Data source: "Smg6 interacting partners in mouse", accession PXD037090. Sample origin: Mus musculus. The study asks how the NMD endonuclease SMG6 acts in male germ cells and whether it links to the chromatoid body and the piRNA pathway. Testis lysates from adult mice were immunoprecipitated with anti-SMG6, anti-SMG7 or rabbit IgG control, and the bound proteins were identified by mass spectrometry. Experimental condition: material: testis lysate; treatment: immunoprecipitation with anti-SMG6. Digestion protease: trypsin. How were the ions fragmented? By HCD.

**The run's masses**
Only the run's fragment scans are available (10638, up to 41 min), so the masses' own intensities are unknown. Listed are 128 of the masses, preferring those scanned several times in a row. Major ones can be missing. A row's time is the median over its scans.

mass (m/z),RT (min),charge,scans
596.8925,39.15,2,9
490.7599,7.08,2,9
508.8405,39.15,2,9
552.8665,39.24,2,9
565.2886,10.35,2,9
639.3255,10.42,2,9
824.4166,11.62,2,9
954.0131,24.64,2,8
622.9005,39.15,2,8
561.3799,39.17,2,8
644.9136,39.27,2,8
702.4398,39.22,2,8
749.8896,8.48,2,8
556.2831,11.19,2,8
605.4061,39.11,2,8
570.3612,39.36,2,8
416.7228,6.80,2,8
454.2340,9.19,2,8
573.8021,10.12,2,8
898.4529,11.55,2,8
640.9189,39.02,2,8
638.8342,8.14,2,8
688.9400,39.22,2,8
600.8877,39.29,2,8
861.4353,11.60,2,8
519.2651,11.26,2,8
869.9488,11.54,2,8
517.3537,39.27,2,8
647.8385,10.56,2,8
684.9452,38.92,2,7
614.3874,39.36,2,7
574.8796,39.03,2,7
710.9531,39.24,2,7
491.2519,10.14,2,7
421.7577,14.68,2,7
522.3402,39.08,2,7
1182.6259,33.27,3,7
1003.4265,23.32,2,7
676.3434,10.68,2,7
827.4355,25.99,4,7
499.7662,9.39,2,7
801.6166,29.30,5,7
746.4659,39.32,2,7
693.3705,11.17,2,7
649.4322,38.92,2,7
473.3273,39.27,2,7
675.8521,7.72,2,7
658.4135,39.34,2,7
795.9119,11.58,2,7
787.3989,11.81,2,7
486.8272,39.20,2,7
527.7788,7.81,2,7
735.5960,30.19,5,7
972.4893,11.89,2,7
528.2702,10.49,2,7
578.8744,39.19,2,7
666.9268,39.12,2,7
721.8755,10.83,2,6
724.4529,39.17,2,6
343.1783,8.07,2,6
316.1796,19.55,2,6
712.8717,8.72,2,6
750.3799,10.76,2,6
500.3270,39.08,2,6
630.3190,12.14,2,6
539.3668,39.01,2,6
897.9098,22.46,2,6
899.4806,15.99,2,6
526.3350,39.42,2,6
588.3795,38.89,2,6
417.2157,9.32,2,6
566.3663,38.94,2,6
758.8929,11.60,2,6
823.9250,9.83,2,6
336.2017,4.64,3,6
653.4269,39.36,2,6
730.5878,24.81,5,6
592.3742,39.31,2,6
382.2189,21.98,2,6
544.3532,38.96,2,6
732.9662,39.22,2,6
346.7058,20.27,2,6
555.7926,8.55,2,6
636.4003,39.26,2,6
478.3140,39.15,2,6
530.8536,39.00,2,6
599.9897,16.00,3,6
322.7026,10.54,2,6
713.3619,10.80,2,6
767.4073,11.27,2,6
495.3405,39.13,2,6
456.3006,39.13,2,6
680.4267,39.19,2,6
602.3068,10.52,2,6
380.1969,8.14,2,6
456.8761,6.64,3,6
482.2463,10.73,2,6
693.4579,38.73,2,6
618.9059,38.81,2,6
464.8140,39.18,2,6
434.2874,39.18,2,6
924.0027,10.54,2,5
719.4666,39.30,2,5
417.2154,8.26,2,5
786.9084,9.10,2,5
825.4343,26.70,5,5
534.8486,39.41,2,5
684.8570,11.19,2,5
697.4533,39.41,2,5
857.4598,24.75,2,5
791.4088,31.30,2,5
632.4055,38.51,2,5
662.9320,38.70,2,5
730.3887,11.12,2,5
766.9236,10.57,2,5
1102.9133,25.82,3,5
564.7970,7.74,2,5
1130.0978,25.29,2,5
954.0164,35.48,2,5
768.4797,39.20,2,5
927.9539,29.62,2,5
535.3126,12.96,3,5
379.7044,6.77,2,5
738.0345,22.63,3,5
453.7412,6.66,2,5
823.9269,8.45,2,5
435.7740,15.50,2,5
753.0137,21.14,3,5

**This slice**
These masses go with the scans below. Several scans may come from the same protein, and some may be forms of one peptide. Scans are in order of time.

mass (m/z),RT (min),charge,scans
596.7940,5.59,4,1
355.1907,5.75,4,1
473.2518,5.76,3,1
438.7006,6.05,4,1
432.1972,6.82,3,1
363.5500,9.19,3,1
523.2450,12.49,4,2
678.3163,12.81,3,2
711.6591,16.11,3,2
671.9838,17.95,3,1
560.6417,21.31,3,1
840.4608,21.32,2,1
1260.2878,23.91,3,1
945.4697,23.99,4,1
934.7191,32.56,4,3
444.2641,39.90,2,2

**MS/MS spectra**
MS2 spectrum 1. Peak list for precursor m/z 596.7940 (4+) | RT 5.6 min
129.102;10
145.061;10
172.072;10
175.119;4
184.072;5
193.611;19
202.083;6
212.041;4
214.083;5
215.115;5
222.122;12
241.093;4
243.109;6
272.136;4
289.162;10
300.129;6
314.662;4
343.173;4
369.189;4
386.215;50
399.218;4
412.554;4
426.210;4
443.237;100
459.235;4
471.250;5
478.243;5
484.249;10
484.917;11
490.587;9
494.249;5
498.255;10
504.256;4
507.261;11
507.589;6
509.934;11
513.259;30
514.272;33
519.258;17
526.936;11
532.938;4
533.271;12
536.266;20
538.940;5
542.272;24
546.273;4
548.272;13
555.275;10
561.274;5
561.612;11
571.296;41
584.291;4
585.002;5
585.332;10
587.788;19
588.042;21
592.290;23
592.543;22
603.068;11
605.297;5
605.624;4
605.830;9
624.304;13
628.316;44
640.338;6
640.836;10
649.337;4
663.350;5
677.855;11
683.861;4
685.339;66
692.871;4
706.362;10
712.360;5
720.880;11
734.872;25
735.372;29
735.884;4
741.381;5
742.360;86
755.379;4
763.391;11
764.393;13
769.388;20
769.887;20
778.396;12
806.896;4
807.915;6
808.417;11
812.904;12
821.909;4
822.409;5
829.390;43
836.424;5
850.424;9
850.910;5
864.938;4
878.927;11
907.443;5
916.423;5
Call: QNRRPGTGGKTGSGGGSSGGGGAGPGGR 99%
Source protein: Protein PRRC2A (Prrc2a, Q7TSC1)
Peak labels:
internal GS: 145.06
internal GGG: 172.07
y1: 175.12
internal GSG-H2O: 184.07
y4++: 193.61
internal GSG: 202.08
a2: 215.12
y5++: 222.12
b2: 243.11
y3-NH3: 272.14
y3: 289.16
y8++: 314.66
y9++: 343.17
y4-NH3: 369.19
y4: 386.22
y5-NH3: 426.21
y5: 443.24
y6: 514.27
b17+++: 519.26
y26++++: 536.27
b18+++: 548.27
y7: 571.30
prec-H2O++++: 592.29
prec-NH3++++: 592.54
b21+++: 605.30
b12++: 605.83
b22+++: 624.30
y8: 628.32
b13-H2O++: 640.34
b13++: 649.34
b14++: 677.86
y9: 685.34
b15++: 706.36
b16++: 734.87
b16++ isotope: 735.37
y10: 742.36
b17-H2O++: 769.39
b17-H2O++ isotope: 769.89
b17++: 778.40
b18-H2O++: 812.90
b18++: 821.91
b18++ isotope: 822.41
y11: 829.39
b19++: 850.42
b20++: 878.93
b21++: 907.44
y12: 916.42

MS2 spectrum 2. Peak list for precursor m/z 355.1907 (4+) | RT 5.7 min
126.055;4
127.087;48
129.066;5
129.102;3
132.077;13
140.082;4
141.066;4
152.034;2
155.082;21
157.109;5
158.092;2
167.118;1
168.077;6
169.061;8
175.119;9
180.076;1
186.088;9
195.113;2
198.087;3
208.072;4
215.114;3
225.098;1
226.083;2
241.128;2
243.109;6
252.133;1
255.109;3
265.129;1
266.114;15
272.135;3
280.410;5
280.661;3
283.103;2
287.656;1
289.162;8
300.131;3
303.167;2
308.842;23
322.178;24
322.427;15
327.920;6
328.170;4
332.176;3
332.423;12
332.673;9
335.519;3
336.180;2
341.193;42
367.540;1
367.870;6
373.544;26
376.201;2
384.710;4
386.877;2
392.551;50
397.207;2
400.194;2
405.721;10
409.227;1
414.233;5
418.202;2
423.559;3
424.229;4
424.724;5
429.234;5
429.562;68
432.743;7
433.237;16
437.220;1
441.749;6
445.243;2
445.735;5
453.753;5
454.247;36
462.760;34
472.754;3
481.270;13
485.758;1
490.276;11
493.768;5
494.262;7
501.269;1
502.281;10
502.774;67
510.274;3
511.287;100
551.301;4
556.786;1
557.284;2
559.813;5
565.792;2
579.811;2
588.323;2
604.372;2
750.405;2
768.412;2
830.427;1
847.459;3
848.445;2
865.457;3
Call: GGQGPPPPRRENR 99%
Source protein: Protein PRRC2A (Prrc2a, Q7TSC1)
Peak labels:
internal GP-CO: 127.09
internal GP: 155.08
y1-H2O: 157.11
y1-NH3: 158.09
internal PP-CO: 167.12
y1: 175.12
internal GQ: 186.09
internal PP: 195.11
a3: 215.11
b3-H2O: 225.10
b3-NH3: 226.08
b3: 243.11
internal GPP: 252.13
y2-NH3: 272.14
b4-NH3: 283.10
y4++: 287.66
y2: 289.16
b4: 300.13
y7+++: 308.84
y8+++: 341.19
y9+++: 373.54
y10+++: 392.55
y3-H2O: 400.19
y6-NH3++: 405.72
y6++: 414.23
y3: 418.20
y7-H2O++: 453.75
y12+++: 454.25
y7++: 462.76
y8-H2O++: 502.28
y8-NH3++: 502.77
y8++: 511.29
y9-NH3++: 551.30
b11-NH3++: 556.79
y4-NH3: 557.28
y9++: 559.81
y10-NH3++: 579.81
y10++: 588.32
internal PPPRR: 604.37
internal PPRREN: 750.41

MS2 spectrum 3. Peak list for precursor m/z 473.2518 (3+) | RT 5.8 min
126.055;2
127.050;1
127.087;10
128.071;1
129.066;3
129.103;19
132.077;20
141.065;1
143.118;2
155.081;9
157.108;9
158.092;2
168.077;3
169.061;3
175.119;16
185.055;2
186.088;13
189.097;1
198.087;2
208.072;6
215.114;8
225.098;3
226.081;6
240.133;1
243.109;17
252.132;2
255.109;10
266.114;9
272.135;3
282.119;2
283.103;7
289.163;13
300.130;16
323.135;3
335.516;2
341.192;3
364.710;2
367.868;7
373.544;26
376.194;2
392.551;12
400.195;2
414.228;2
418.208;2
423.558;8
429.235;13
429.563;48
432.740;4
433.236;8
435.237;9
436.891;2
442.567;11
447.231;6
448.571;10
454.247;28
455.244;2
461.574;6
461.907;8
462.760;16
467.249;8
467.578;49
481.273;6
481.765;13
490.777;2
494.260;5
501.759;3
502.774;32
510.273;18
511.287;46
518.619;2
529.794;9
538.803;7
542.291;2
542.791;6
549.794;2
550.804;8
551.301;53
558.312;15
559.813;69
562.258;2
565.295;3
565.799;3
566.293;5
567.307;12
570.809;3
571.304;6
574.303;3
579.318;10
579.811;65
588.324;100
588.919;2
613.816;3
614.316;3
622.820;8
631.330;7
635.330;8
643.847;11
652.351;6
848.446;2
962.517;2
Same neutral mass as scan 2, in a different charge state and at about the same time. The peaks in common include scan 2's y2, y3, y6++, y7++, y8++, y9++, y10++ and y10+++.
Call: GGQGPPPPRRENR 99%
Source protein: Protein PRRC2A (Prrc2a, Q7TSC1)
Peak labels:
internal GP-CO: 127.09
internal GP: 155.08
y1-H2O: 157.11
y1-NH3: 158.09
y1: 175.12
internal GQ: 186.09
a3: 215.11
b3-H2O: 225.10
b3-NH3: 226.08
b3: 243.11
internal GPP: 252.13
y2-NH3: 272.14
b4-H2O: 282.12
b4-NH3: 283.10
y2: 289.16
b4: 300.13
y10+++: 392.55
y3-H2O: 400.20
y6++: 414.23
y3: 418.21
y11+++: 435.24
y7-NH3++: 454.25
y7++: 462.76
prec-H2O+++: 467.25
prec-NH3+++: 467.58
y8-NH3++: 502.77
y8++: 511.29
y9-H2O++: 550.80
y9-NH3++: 551.30
y9++: 559.81
b11++: 565.30
b11++ isotope: 565.80
y4: 574.30
y10-H2O++: 579.32
y10-NH3++: 579.81
y10++: 588.32
y11-NH3++: 643.85
y11++: 652.35

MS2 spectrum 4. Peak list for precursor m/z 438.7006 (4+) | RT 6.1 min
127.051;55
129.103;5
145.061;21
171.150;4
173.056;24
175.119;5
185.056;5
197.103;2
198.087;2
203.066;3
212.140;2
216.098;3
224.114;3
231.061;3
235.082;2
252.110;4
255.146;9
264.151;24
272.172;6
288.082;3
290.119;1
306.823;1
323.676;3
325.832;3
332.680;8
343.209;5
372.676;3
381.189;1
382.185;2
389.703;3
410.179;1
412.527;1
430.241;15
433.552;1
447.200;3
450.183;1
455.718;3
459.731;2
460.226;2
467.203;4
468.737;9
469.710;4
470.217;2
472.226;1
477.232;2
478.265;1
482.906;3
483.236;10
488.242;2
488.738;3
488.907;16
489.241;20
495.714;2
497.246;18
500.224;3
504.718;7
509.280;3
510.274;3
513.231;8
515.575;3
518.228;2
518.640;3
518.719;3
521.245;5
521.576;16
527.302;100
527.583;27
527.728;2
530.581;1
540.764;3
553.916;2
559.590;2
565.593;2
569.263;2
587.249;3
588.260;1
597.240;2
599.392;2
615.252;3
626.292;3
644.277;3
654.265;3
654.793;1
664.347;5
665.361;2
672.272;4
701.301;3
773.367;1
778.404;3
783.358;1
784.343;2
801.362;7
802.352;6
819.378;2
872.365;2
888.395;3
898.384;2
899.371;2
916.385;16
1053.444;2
Call: GDDGRGGGSGGTNHPSAPR 99%
Source protein: Protein PRRC2A (Prrc2a, Q7TSC1)
Peak labels:
a2: 145.06
b2: 173.06
y1: 175.12
internal TN-H2O: 198.09
internal DD-CO: 203.07
internal TN: 216.10
internal NH-CO: 224.11
internal DD: 231.06
internal NH: 252.11
y2-NH3: 255.15
y5++: 264.15
y2: 272.17
b3: 288.08
y6-H2O++: 323.68
y6++: 332.68
y3: 343.21
y7-NH3++: 381.19
y7++: 389.70
internal GTNH: 410.18
y4: 430.24
y9-H2O++: 459.73
y9-NH3++: 460.23
y9++: 468.74
y10-H2O++: 488.24
y10-NH3++: 488.74
y16+++: 488.91
y16+++ isotope: 489.24
y10++: 497.25
y5-H2O: 509.28
y5-NH3: 510.27
y11++: 540.76
y18+++: 565.59
b7-H2O: 597.24
b7: 615.25
y14++: 626.29
a8: 644.28
b8-H2O: 654.27
y6: 664.35
b8: 672.27
y7: 778.40

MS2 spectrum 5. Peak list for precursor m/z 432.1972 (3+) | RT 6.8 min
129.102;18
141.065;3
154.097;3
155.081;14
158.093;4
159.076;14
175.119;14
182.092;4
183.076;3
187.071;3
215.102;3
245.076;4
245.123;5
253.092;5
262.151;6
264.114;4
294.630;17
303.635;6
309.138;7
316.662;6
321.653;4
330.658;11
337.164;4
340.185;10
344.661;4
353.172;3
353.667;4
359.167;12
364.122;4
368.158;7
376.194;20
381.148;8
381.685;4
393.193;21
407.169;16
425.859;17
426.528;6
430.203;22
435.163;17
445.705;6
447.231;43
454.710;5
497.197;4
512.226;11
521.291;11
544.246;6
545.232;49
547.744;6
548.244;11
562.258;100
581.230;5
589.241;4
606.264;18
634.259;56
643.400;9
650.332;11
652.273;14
Call: QAADEEEKSMR isolated at M+1 99%
Source protein: Protein PRRC2A (Prrc2a, Q7TSC1)
Peak labels:
y1-NH3: 158.09
y1: 175.12
b2-H2O: 182.09
b2-NH3: 183.08
y5-H2O++: 316.66
b4-H2O: 368.16
y3: 393.19
prec-H2O+++: 425.86
y7-H2O++: 445.71
y7++: 454.71
b5-H2O: 497.20
y8++: 512.23
y4: 521.29
y9++: 547.74
y9++ isotope: 548.24
y5: 650.33

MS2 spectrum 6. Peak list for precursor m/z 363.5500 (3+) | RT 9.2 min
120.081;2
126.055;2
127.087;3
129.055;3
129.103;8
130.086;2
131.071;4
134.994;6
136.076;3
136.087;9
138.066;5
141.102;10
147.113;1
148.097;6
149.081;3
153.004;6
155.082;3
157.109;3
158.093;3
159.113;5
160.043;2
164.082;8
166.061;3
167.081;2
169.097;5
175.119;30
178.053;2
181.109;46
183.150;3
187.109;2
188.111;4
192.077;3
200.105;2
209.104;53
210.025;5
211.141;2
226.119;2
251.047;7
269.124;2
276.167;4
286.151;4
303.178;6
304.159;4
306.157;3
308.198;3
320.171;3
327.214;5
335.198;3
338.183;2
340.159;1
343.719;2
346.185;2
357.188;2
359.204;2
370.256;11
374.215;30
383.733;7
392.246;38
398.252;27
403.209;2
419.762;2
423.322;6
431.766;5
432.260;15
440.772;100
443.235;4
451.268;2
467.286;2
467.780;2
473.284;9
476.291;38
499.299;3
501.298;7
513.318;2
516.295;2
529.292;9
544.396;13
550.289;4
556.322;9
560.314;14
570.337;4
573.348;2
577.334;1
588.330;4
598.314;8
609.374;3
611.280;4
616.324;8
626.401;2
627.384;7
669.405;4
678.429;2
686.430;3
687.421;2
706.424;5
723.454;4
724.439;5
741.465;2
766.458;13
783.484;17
Call: HAPPLLRER 99%
Source protein: Protein PRRC2A (Prrc2a, Q7TSC1)
Peak labels:
internal AP-CO: 141.10
y1-H2O: 157.11
y1-NH3: 158.09
internal AP: 169.10
y1: 175.12
a2: 181.11
b2: 209.10
y2-H2O: 286.15
y2: 304.16
b3: 306.16
internal PPL: 308.20
y5++: 343.72
y6-NH3++: 383.73
y6++: 392.25
b4: 403.21
y7-H2O++: 431.77
y7-NH3++: 432.26
y7++: 440.77
y3-NH3: 443.24
y8-H2O++: 467.29
y8-NH3++: 467.78
y8++: 476.29
b5: 516.30
y4-NH3: 556.32
y4: 573.35
internal PLLRE: 609.37
y5-NH3: 669.41
y5: 686.43
internal PPLLRE: 706.42
y6-NH3: 766.46
y6: 783.48

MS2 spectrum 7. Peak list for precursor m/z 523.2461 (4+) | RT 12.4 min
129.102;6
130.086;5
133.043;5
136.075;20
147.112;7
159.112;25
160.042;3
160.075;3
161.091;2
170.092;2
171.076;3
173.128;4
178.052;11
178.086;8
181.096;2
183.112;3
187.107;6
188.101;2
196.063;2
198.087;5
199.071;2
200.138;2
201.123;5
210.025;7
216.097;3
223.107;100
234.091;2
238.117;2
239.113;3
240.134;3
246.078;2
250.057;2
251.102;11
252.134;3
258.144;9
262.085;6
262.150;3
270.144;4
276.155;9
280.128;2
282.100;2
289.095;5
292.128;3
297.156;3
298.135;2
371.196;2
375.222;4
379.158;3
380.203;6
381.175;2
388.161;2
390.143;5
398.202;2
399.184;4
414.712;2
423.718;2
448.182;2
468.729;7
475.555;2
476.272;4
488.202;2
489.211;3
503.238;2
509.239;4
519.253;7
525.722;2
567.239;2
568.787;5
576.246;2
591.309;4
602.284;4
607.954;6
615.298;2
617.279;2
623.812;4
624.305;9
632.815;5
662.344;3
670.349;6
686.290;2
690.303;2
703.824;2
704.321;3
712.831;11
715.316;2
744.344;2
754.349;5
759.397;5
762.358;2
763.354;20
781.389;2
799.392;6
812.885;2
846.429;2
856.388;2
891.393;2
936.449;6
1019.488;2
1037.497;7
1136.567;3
Call: SYQSVTC(cam)QVTHEGHTVEK 99%
Peak labels:
y1-H2O: 129.10
y1-NH3: 130.09
imm. C(cam): 133.04
imm. Y: 136.08
y1: 147.11
internal SV-CO: 159.11
internal VT-CO: 173.13
internal VT-H2O: 183.11
internal SV: 187.11
internal QS-CO: 188.10
internal QS-H2O: 198.09
internal VT: 201.12
internal QS: 216.10
a2: 223.11
internal TC(cam)-CO: 234.09
internal TH: 239.11
b2: 251.10
y2-H2O: 258.14
internal TC(cam): 262.09
y2: 276.16
internal C(cam)Q: 289.10
internal YQ: 292.13
y3: 375.22
b3: 379.16
internal C(cam)QV: 388.16
internal TC(cam)Q: 390.14
b4-H2O: 448.18
y8++: 468.73
y12+++: 475.56
y4: 476.27
internal VTC(cam)Q: 489.21
y13+++: 509.24
y9++: 519.25
y10++: 568.79
y11-H2O++: 623.81
y11-NH3++: 624.31
y11++: 632.82
y6: 670.35
y12-H2O++: 703.82
y12-NH3++: 704.32
y12++: 712.83
y13-H2O++: 754.35
y13++: 763.35
y7: 799.39
y14++: 812.89
y8: 936.45
y9-H2O: 1019.49
y9: 1037.50
y10: 1136.57

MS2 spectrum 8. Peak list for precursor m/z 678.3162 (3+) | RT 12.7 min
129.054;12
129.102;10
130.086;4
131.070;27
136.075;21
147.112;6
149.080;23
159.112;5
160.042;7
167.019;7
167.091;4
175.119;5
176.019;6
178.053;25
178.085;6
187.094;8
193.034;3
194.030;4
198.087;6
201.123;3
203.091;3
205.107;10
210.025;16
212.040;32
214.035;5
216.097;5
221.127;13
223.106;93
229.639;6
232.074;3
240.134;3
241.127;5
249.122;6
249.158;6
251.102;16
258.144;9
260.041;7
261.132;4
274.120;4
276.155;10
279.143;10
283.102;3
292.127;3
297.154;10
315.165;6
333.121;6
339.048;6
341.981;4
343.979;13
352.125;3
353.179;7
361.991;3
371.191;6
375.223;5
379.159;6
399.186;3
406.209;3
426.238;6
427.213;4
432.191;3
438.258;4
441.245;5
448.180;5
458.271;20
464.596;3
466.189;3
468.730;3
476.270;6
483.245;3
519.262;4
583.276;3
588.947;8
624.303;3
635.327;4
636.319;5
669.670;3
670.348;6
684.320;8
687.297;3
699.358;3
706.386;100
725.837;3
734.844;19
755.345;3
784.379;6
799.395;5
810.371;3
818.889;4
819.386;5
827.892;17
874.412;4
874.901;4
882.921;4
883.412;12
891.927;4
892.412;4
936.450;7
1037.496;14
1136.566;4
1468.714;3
Compared with scan 7, the neutral mass is about 57.03 Da lighter. Recurring here: scan 7's y3, y4, y6, y7, y8, y8++, y9 and y10. Moved by the same mass, divided by the ion's charge: scan 7's y12++ to 684.32, y13++ to 734.84, y14++ to 784.38.
Call: SYQSVTCQVTHEGHTVEK 99%
Peak labels:
y1-H2O: 129.10
y1-NH3: 130.09
imm. Y: 136.08
y1: 147.11
a2: 223.11
b2: 251.10
y2-H2O: 258.14
y2: 276.16
internal QSV-H2O: 297.15
internal QSV: 315.17
internal TCQ: 333.12
y3: 375.22
b3: 379.16
internal VTCQ: 432.19
b4-H2O: 448.18
b4: 466.19
y8++: 468.73
y4: 476.27
y11-NH3++: 624.30
y6: 670.35
y12++: 684.32
y13-H2O++: 725.84
y13++: 734.84
y14++: 784.38
y7: 799.40
y15-H2O++: 818.89
y15-NH3++: 819.39
y15++: 827.89
y16-H2O++: 882.92
y16-NH3++: 883.41
y16++: 891.93
y8: 936.45
y9: 1037.50
y10: 1136.57

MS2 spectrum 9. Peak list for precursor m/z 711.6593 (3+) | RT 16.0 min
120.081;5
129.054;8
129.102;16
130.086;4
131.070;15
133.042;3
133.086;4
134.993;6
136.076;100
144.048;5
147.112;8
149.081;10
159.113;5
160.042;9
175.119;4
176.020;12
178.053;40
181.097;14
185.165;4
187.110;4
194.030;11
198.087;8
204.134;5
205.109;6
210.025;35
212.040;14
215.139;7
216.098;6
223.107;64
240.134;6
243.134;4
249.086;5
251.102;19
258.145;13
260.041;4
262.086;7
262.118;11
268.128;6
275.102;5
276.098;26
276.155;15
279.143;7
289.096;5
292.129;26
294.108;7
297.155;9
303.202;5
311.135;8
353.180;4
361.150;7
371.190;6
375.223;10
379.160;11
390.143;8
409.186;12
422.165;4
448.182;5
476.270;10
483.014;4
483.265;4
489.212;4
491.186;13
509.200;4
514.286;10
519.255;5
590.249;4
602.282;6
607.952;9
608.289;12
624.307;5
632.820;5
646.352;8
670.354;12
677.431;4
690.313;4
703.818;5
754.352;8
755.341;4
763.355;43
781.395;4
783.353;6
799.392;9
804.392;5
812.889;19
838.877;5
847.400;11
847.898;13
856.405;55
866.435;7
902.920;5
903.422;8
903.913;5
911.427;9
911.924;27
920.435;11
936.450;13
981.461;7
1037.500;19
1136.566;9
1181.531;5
Compared with scan 7, the neutral mass is about 43.00 Da heavier. Recurring here: scan 7's y7, y8, y9, y9++, y10, y11++, y13++ and y14++. Shifted by that mass: scan 7's b2 to 294.11, b3 to 422.17.
Call: (carb)-SYQSVTC(cam)QVTHEGHTVEK 85%
Peak labels:
y1-H2O: 129.10
y1-NH3: 130.09
imm. C(cam): 133.04
imm. Y: 136.08
y1: 147.11
internal QS-H2O: 198.09
internal QS: 216.10
y2-H2O: 258.15
internal TC(cam): 262.09
b2-H2O: 276.10
y2: 276.16
internal C(cam)Q: 289.10
internal YQ: 292.13
b2: 294.11
internal VTC(cam): 361.15
y3: 375.22
internal YQS: 379.16
internal TC(cam)Q: 390.14
b3: 422.17
internal SVTC(cam): 448.18
y4: 476.27
internal VTC(cam)Q: 489.21
b4-H2O: 491.19
b4: 509.20
y9++: 519.26
y11-NH3++: 624.31
y11++: 632.82
y6: 670.35
y13-H2O++: 754.35
y13++: 763.36
y7: 799.39
y14++: 812.89
y15-H2O++: 847.40
y15-NH3++: 847.90
y15++: 856.41
y16-H2O++: 911.43
y16-NH3++: 911.92
y16++: 920.44
y8: 936.45
y9: 1037.50
y10: 1136.57

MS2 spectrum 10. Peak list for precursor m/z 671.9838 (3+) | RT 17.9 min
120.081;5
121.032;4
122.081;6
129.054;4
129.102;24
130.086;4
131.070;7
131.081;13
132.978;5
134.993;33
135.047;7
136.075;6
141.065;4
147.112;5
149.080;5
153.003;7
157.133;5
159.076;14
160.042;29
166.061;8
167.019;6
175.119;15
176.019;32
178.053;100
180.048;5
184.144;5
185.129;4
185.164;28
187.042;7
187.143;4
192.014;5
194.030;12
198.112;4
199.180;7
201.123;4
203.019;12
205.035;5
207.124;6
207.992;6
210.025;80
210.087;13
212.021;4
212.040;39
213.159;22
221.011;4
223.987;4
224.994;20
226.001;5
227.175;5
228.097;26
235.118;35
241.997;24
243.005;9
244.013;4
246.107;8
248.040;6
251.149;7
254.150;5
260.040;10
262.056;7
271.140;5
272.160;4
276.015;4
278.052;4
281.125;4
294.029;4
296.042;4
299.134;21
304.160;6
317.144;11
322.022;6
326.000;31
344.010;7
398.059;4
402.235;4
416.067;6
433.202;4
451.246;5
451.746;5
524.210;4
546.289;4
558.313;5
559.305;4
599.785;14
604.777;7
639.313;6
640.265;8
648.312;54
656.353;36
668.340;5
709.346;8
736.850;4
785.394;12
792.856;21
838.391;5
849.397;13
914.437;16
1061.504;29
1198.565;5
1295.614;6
Call: ASSAISSDPHFEEPGPMVR 99%
Source protein: Protein PRRC2A (Prrc2a, Q7TSC1)
Peak labels:
imm. F: 120.08
a2: 131.08
b2-H2O: 141.07
b2: 159.08
y1: 175.12
b3-H2O: 228.10
b3: 246.11
internal SAI-H2O: 254.15
internal SAI: 272.16
b4-H2O: 299.13
b4: 317.14
y5: 559.31
y10++: 599.79
y11-H2O++: 639.31
y11++: 648.31
y6: 656.35
y7: 785.39
y14++: 792.86
y15++: 849.40
y8: 914.44
y9: 1061.50
y10: 1198.57
y11: 1295.61

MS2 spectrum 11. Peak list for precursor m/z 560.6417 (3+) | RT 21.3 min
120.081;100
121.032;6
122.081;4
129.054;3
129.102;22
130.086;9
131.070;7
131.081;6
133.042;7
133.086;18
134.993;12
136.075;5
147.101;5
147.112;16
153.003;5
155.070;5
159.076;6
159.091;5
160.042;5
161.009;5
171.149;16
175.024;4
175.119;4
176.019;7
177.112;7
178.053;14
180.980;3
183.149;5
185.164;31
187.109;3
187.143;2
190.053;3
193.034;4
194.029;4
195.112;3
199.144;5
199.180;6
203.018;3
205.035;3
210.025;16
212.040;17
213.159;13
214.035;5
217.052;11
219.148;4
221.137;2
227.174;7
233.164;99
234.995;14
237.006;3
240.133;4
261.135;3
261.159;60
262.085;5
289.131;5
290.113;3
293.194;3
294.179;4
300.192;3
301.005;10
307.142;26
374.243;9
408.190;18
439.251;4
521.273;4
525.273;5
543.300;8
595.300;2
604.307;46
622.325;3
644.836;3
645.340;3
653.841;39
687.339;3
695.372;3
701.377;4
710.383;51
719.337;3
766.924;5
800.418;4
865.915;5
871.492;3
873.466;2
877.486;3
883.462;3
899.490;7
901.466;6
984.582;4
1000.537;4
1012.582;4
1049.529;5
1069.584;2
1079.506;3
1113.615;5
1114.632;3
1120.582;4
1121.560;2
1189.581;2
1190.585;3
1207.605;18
Call: FLLVSAGDRVTITC(cam)K 99%
Source protein: Immunoglobulin kappa variable 6-32 (Igkv6-32, A0A140T8N9)
Peak labels:
imm. F: 120.08
y1-H2O: 129.10
y1-NH3: 130.09
internal SA-CO: 131.08
imm. C(cam): 133.04
y1: 147.11
internal SA: 159.08
internal LV-CO: 185.16
internal VS: 187.11
internal LL-CO: 199.18
internal LV: 213.16
internal LL: 227.17
a2: 233.16
b2: 261.16
internal TC(cam): 262.09
y2-H2O: 289.13
y2-NH3: 290.11
internal LVS: 300.19
y2: 307.14
b3: 374.24
y3: 408.19
y7++: 439.25
y4: 521.27
y9++: 525.27
y11-H2O++: 595.30
y11++: 604.31
y5: 622.33
y12-H2O++: 644.84
y12-H2O++ isotope: 645.34
y12++: 653.84
y13-H2O++: 701.38
y13++: 710.38
y14++: 766.92
y7: 877.49
y9: 1049.53
y10: 1120.58
y11-NH3: 1190.59
y11: 1207.61

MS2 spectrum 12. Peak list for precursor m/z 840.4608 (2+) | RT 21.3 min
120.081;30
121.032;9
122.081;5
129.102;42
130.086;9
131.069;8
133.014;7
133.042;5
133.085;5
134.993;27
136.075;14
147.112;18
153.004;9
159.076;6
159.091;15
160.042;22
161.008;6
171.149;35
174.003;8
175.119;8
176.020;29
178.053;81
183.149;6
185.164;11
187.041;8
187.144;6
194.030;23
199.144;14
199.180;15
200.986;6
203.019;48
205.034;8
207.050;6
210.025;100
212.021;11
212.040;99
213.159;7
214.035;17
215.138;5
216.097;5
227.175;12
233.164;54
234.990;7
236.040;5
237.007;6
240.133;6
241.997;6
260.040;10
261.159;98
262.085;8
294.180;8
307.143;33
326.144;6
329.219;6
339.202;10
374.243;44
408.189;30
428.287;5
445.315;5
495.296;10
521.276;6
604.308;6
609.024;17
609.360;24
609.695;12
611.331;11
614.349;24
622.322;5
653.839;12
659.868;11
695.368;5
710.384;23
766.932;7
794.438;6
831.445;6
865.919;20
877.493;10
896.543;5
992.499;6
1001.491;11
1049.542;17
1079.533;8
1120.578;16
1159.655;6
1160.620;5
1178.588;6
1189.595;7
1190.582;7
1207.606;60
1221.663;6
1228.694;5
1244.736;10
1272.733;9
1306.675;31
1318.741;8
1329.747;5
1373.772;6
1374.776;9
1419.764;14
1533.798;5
The same neutral mass as scan 11, at another charge and at about the same time. Shared peaks include that scan's y7, y9, y10, y11, y11++, y12++, y13++ and y14++.
Call: FLLVSAGDRVTITC(cam)K 99%
Source protein: Immunoglobulin kappa variable 6-32 (Igkv6-32, A0A140T8N9)
Peak labels:
imm. F: 120.08
y1-H2O: 129.10
y1-NH3: 130.09
imm. C(cam): 133.04
y1: 147.11
internal SAG: 216.10
a2: 233.16
b2: 261.16
y2: 307.14
b3: 374.24
y3: 408.19
y4: 521.28
y11++: 604.31
y5: 622.32
y12++: 653.84
y13++: 710.38
y14++: 766.93
prec-H2O++: 831.45
y7: 877.49
y9: 1049.54
y10: 1120.58
b11: 1159.66
y11-H2O: 1189.60
y11-NH3: 1190.58
y11: 1207.61
a12: 1244.74
b12: 1272.73
y12: 1306.68
b13: 1373.77
b13 isotope: 1374.78
y13: 1419.76
b14: 1533.80

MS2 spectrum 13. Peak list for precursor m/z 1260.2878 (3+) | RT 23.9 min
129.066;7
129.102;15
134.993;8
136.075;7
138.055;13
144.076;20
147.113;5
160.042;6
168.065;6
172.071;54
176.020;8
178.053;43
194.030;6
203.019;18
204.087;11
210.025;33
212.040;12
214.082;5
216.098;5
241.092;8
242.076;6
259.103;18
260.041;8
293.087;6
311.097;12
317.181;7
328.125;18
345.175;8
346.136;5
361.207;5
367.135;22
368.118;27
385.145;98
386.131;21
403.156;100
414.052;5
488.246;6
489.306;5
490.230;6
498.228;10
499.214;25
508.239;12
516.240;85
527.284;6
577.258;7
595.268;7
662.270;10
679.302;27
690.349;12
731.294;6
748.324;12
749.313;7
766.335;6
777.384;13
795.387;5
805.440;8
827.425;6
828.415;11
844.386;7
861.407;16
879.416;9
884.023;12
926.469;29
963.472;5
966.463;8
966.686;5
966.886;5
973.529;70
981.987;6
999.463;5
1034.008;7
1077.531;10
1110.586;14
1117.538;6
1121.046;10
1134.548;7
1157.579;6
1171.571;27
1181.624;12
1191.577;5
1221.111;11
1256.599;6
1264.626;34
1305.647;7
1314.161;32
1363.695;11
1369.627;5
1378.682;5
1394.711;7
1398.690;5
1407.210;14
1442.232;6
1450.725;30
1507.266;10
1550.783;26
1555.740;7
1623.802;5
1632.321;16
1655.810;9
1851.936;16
Call: (carb)-QSSGLYSLSSVVSVTSSSQPVTC(cam)NVAHPATNTKVDK 90%
Peak labels:
y1-H2O: 129.10
imm. Y: 136.08
a1: 144.08
y1: 147.11
b1: 172.07
internal SQ: 216.10
b2-H2O: 241.09
b2-NH3: 242.08
b2: 259.10
b3-H2O: 328.13
internal SSGL: 345.18
b3: 346.14
y3: 361.21
b4-H2O: 385.15
b4-NH3: 386.13
b4: 403.16
a5: 488.25
y4: 489.31
b5-H2O: 498.23
b5-NH3: 499.21
b5: 516.24
b6-NH3: 662.27
b6: 679.30
b7-H2O: 748.32
b7-NH3: 749.31
b7: 766.34
y7: 805.44
y15++: 828.42
b8-H2O: 861.41
b8: 879.42
y17++: 926.47
y9: 973.53
y18-NH3++: 981.99
y19++: 1034.01
y20++: 1077.53
y10: 1110.59
y21++: 1121.05
b11-H2O: 1134.55
y22++: 1171.57
y11: 1181.62
y23++: 1221.11
y24++: 1264.63
y25-NH3++: 1305.65
y25++: 1314.16
y26++: 1363.70
y27-NH3++: 1398.69
y27++: 1407.21
y28++: 1450.73
y29++: 1507.27
y30++: 1550.78
y31-NH3++: 1623.80
y31++: 1632.32
y15: 1655.81
y17: 1851.94

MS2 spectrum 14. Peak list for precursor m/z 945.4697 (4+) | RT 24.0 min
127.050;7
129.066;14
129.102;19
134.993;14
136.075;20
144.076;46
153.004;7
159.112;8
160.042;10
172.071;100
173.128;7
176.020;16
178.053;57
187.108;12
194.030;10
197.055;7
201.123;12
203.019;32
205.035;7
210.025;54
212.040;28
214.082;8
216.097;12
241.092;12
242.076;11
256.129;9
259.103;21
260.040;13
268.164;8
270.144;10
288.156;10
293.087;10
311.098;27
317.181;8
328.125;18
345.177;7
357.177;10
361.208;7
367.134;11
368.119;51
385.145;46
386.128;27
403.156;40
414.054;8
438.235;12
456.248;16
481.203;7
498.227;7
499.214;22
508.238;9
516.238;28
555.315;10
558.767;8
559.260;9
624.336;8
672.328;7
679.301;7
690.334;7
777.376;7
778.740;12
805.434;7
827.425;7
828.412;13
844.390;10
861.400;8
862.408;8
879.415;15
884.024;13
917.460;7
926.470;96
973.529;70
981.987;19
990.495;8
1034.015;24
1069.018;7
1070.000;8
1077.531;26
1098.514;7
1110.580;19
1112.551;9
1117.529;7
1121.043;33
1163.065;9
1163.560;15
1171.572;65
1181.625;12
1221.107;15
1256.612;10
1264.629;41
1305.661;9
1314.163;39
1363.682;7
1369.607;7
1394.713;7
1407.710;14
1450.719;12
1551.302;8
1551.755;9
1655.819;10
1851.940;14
The same neutral mass as scan 13, at another charge and at about the same time. The peaks in common include that scan's y20++, y21++, y22++, y23++, y24++, y25++, y26++ and y28++.
Call: (carb)-QSSGLYSLSSVVSVTSSSQPVTC(cam)NVAHPATNTKVDK 90%
Peak labels:
y1-H2O: 129.10
imm. Y: 136.08
a1: 144.08
internal SV-CO: 159.11
b1: 172.07
internal SL-CO: 173.13
internal SV: 187.11
internal SL: 201.12
internal SQ: 216.10
b2-H2O: 241.09
b2-NH3: 242.08
b2: 259.10
internal PAT: 270.14
internal SLS: 288.16
b3-H2O: 328.13
internal SSGL: 345.18
y3: 361.21
b4-H2O: 385.15
b4-NH3: 386.13
b4: 403.16
b5-H2O: 498.23
b5-NH3: 499.21
b5: 516.24
b6: 679.30
y7: 805.43
y15++: 828.41
b8-H2O: 861.40
b8-NH3: 862.41
b8: 879.42
y17-H2O++: 917.46
y17++: 926.47
y9: 973.53
y18-NH3++: 981.99
y18++: 990.50
y19++: 1034.02
y20-NH3++: 1069.02
y20++: 1077.53
y10: 1110.58
y21-NH3++: 1112.55
y21++: 1121.04
y22-NH3++: 1163.07
y22-NH3++ isotope: 1163.56
y22++: 1171.57
y11: 1181.63
y23++: 1221.11
y24++: 1264.63
y25-NH3++: 1305.66
y25++: 1314.16
y26++: 1363.68
y13: 1394.71
y28++: 1450.72
y15: 1655.82
y17: 1851.94

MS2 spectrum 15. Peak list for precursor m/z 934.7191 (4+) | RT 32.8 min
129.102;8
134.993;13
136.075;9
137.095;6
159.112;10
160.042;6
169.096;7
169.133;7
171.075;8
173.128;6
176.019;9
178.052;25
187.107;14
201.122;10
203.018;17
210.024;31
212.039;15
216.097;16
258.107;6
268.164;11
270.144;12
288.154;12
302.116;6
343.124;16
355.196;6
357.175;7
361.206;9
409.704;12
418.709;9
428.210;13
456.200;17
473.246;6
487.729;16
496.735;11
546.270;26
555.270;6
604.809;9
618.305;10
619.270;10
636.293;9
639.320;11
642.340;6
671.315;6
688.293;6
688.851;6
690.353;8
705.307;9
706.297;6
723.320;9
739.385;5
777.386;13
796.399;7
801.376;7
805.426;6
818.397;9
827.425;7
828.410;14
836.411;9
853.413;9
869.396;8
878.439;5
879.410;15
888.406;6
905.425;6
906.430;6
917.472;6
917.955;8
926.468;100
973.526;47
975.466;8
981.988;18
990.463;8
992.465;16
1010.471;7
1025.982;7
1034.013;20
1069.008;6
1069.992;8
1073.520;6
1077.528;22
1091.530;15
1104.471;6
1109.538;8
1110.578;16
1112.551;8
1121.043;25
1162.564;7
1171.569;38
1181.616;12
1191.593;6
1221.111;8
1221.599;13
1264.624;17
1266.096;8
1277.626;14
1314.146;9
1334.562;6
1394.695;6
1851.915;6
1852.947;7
Relative to scan 13, the neutral mass is about 42.99 Da lighter. The peaks in common include that scan's y17++, y19++, y20++, y21++, y22++, y23++, y24++ and y25++. Shifted by that mass: scan 13's b6 to 636.29, b8 to 836.41.
Call: QSSGLYSLSSVVSVTSSSQPVTC(cam)NVAHPATNTKVDK 99%
Peak labels:
y1-H2O: 129.10
imm. Y: 136.08
internal SV-CO: 159.11
internal PA: 169.10
internal SL-CO: 173.13
internal SV: 187.11
internal SL: 201.12
b2: 216.10
internal PAT: 270.14
internal SLS: 288.15
b4-NH3: 343.12
y3: 361.21
b5-NH3: 456.20
b6-NH3: 619.27
b6: 636.29
internal PVTC(cam)NV: 671.32
y13-H2O++: 688.85
b7-H2O: 705.31
b7-NH3: 706.30
b7: 723.32
y7: 805.43
b8-H2O: 818.40
y15++: 828.41
b8: 836.41
b9-H2O: 905.43
b9-NH3: 906.43
y17-H2O++: 917.47
y17-NH3++: 917.96
y17++: 926.47
y9: 973.53
y18-NH3++: 981.99
b10-H2O: 992.47
b10: 1010.47
y19++: 1034.01
y20-NH3++: 1069.01
y20++: 1077.53
b11-H2O: 1091.53
b11: 1109.54
y10: 1110.58
y21++: 1121.04
y22-H2O++: 1162.56
y22++: 1171.57
y11: 1181.62
b12-NH3: 1191.59
y23++: 1221.11
y24++: 1264.62
b13-H2O: 1277.63
y25++: 1314.15
b14: 1394.70
y17: 1851.92

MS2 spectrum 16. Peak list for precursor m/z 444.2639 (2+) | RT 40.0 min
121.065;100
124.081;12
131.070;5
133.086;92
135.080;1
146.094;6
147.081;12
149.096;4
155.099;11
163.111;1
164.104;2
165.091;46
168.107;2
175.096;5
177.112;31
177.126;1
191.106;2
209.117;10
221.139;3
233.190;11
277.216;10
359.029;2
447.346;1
Call: unknown

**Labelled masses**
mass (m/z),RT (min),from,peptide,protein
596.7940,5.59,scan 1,QNRRPGTGGKTGSGGGSSGGGGAGPGGR,Prrc2a
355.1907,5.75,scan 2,GGQGPPPPRRENR,Prrc2a
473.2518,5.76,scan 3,GGQGPPPPRRENR,Prrc2a
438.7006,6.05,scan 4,GDDGRGGGSGGTNHPSAPR,Prrc2a
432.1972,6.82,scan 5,QAADEEEKSMR isolated at M+1,Prrc2a
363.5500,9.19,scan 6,HAPPLLRER,Prrc2a
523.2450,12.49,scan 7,SYQSVTC(cam)QVTHEGHTVEK,-
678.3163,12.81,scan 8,SYQSVTCQVTHEGHTVEK,-
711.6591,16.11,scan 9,(carb)-SYQSVTC(cam)QVTHEGHTVEK,-
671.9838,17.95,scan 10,ASSAISSDPHFEEPGPMVR,Prrc2a
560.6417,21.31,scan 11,FLLVSAGDRVTITC(cam)K,Igkv6-32
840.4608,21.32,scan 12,FLLVSAGDRVTITC(cam)K,Igkv6-32
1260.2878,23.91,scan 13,(carb)-QSSGLYSLSSVVSVTSSSQPVTC(cam)NVAHPATNTKVDK,-
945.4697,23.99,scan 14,(carb)-QSSGLYSLSSVVSVTSSSQPVTC(cam)NVAHPATNTKVDK,-
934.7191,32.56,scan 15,QSSGLYSLSSVVSVTSSSQPVTC(cam)NVAHPATNTKVDK,-
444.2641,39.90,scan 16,unlabelled,-

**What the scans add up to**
- Scans 1, 2, 3, 4, 5, 6 and 10: 6 peptides of Protein PRRC2A (Prrc2a, Q7TSC1). These scans cover residues 772-780, 812-822, 908-920, 1060-1078, 1391-1418 and 1519-1537 of its 2158 residues.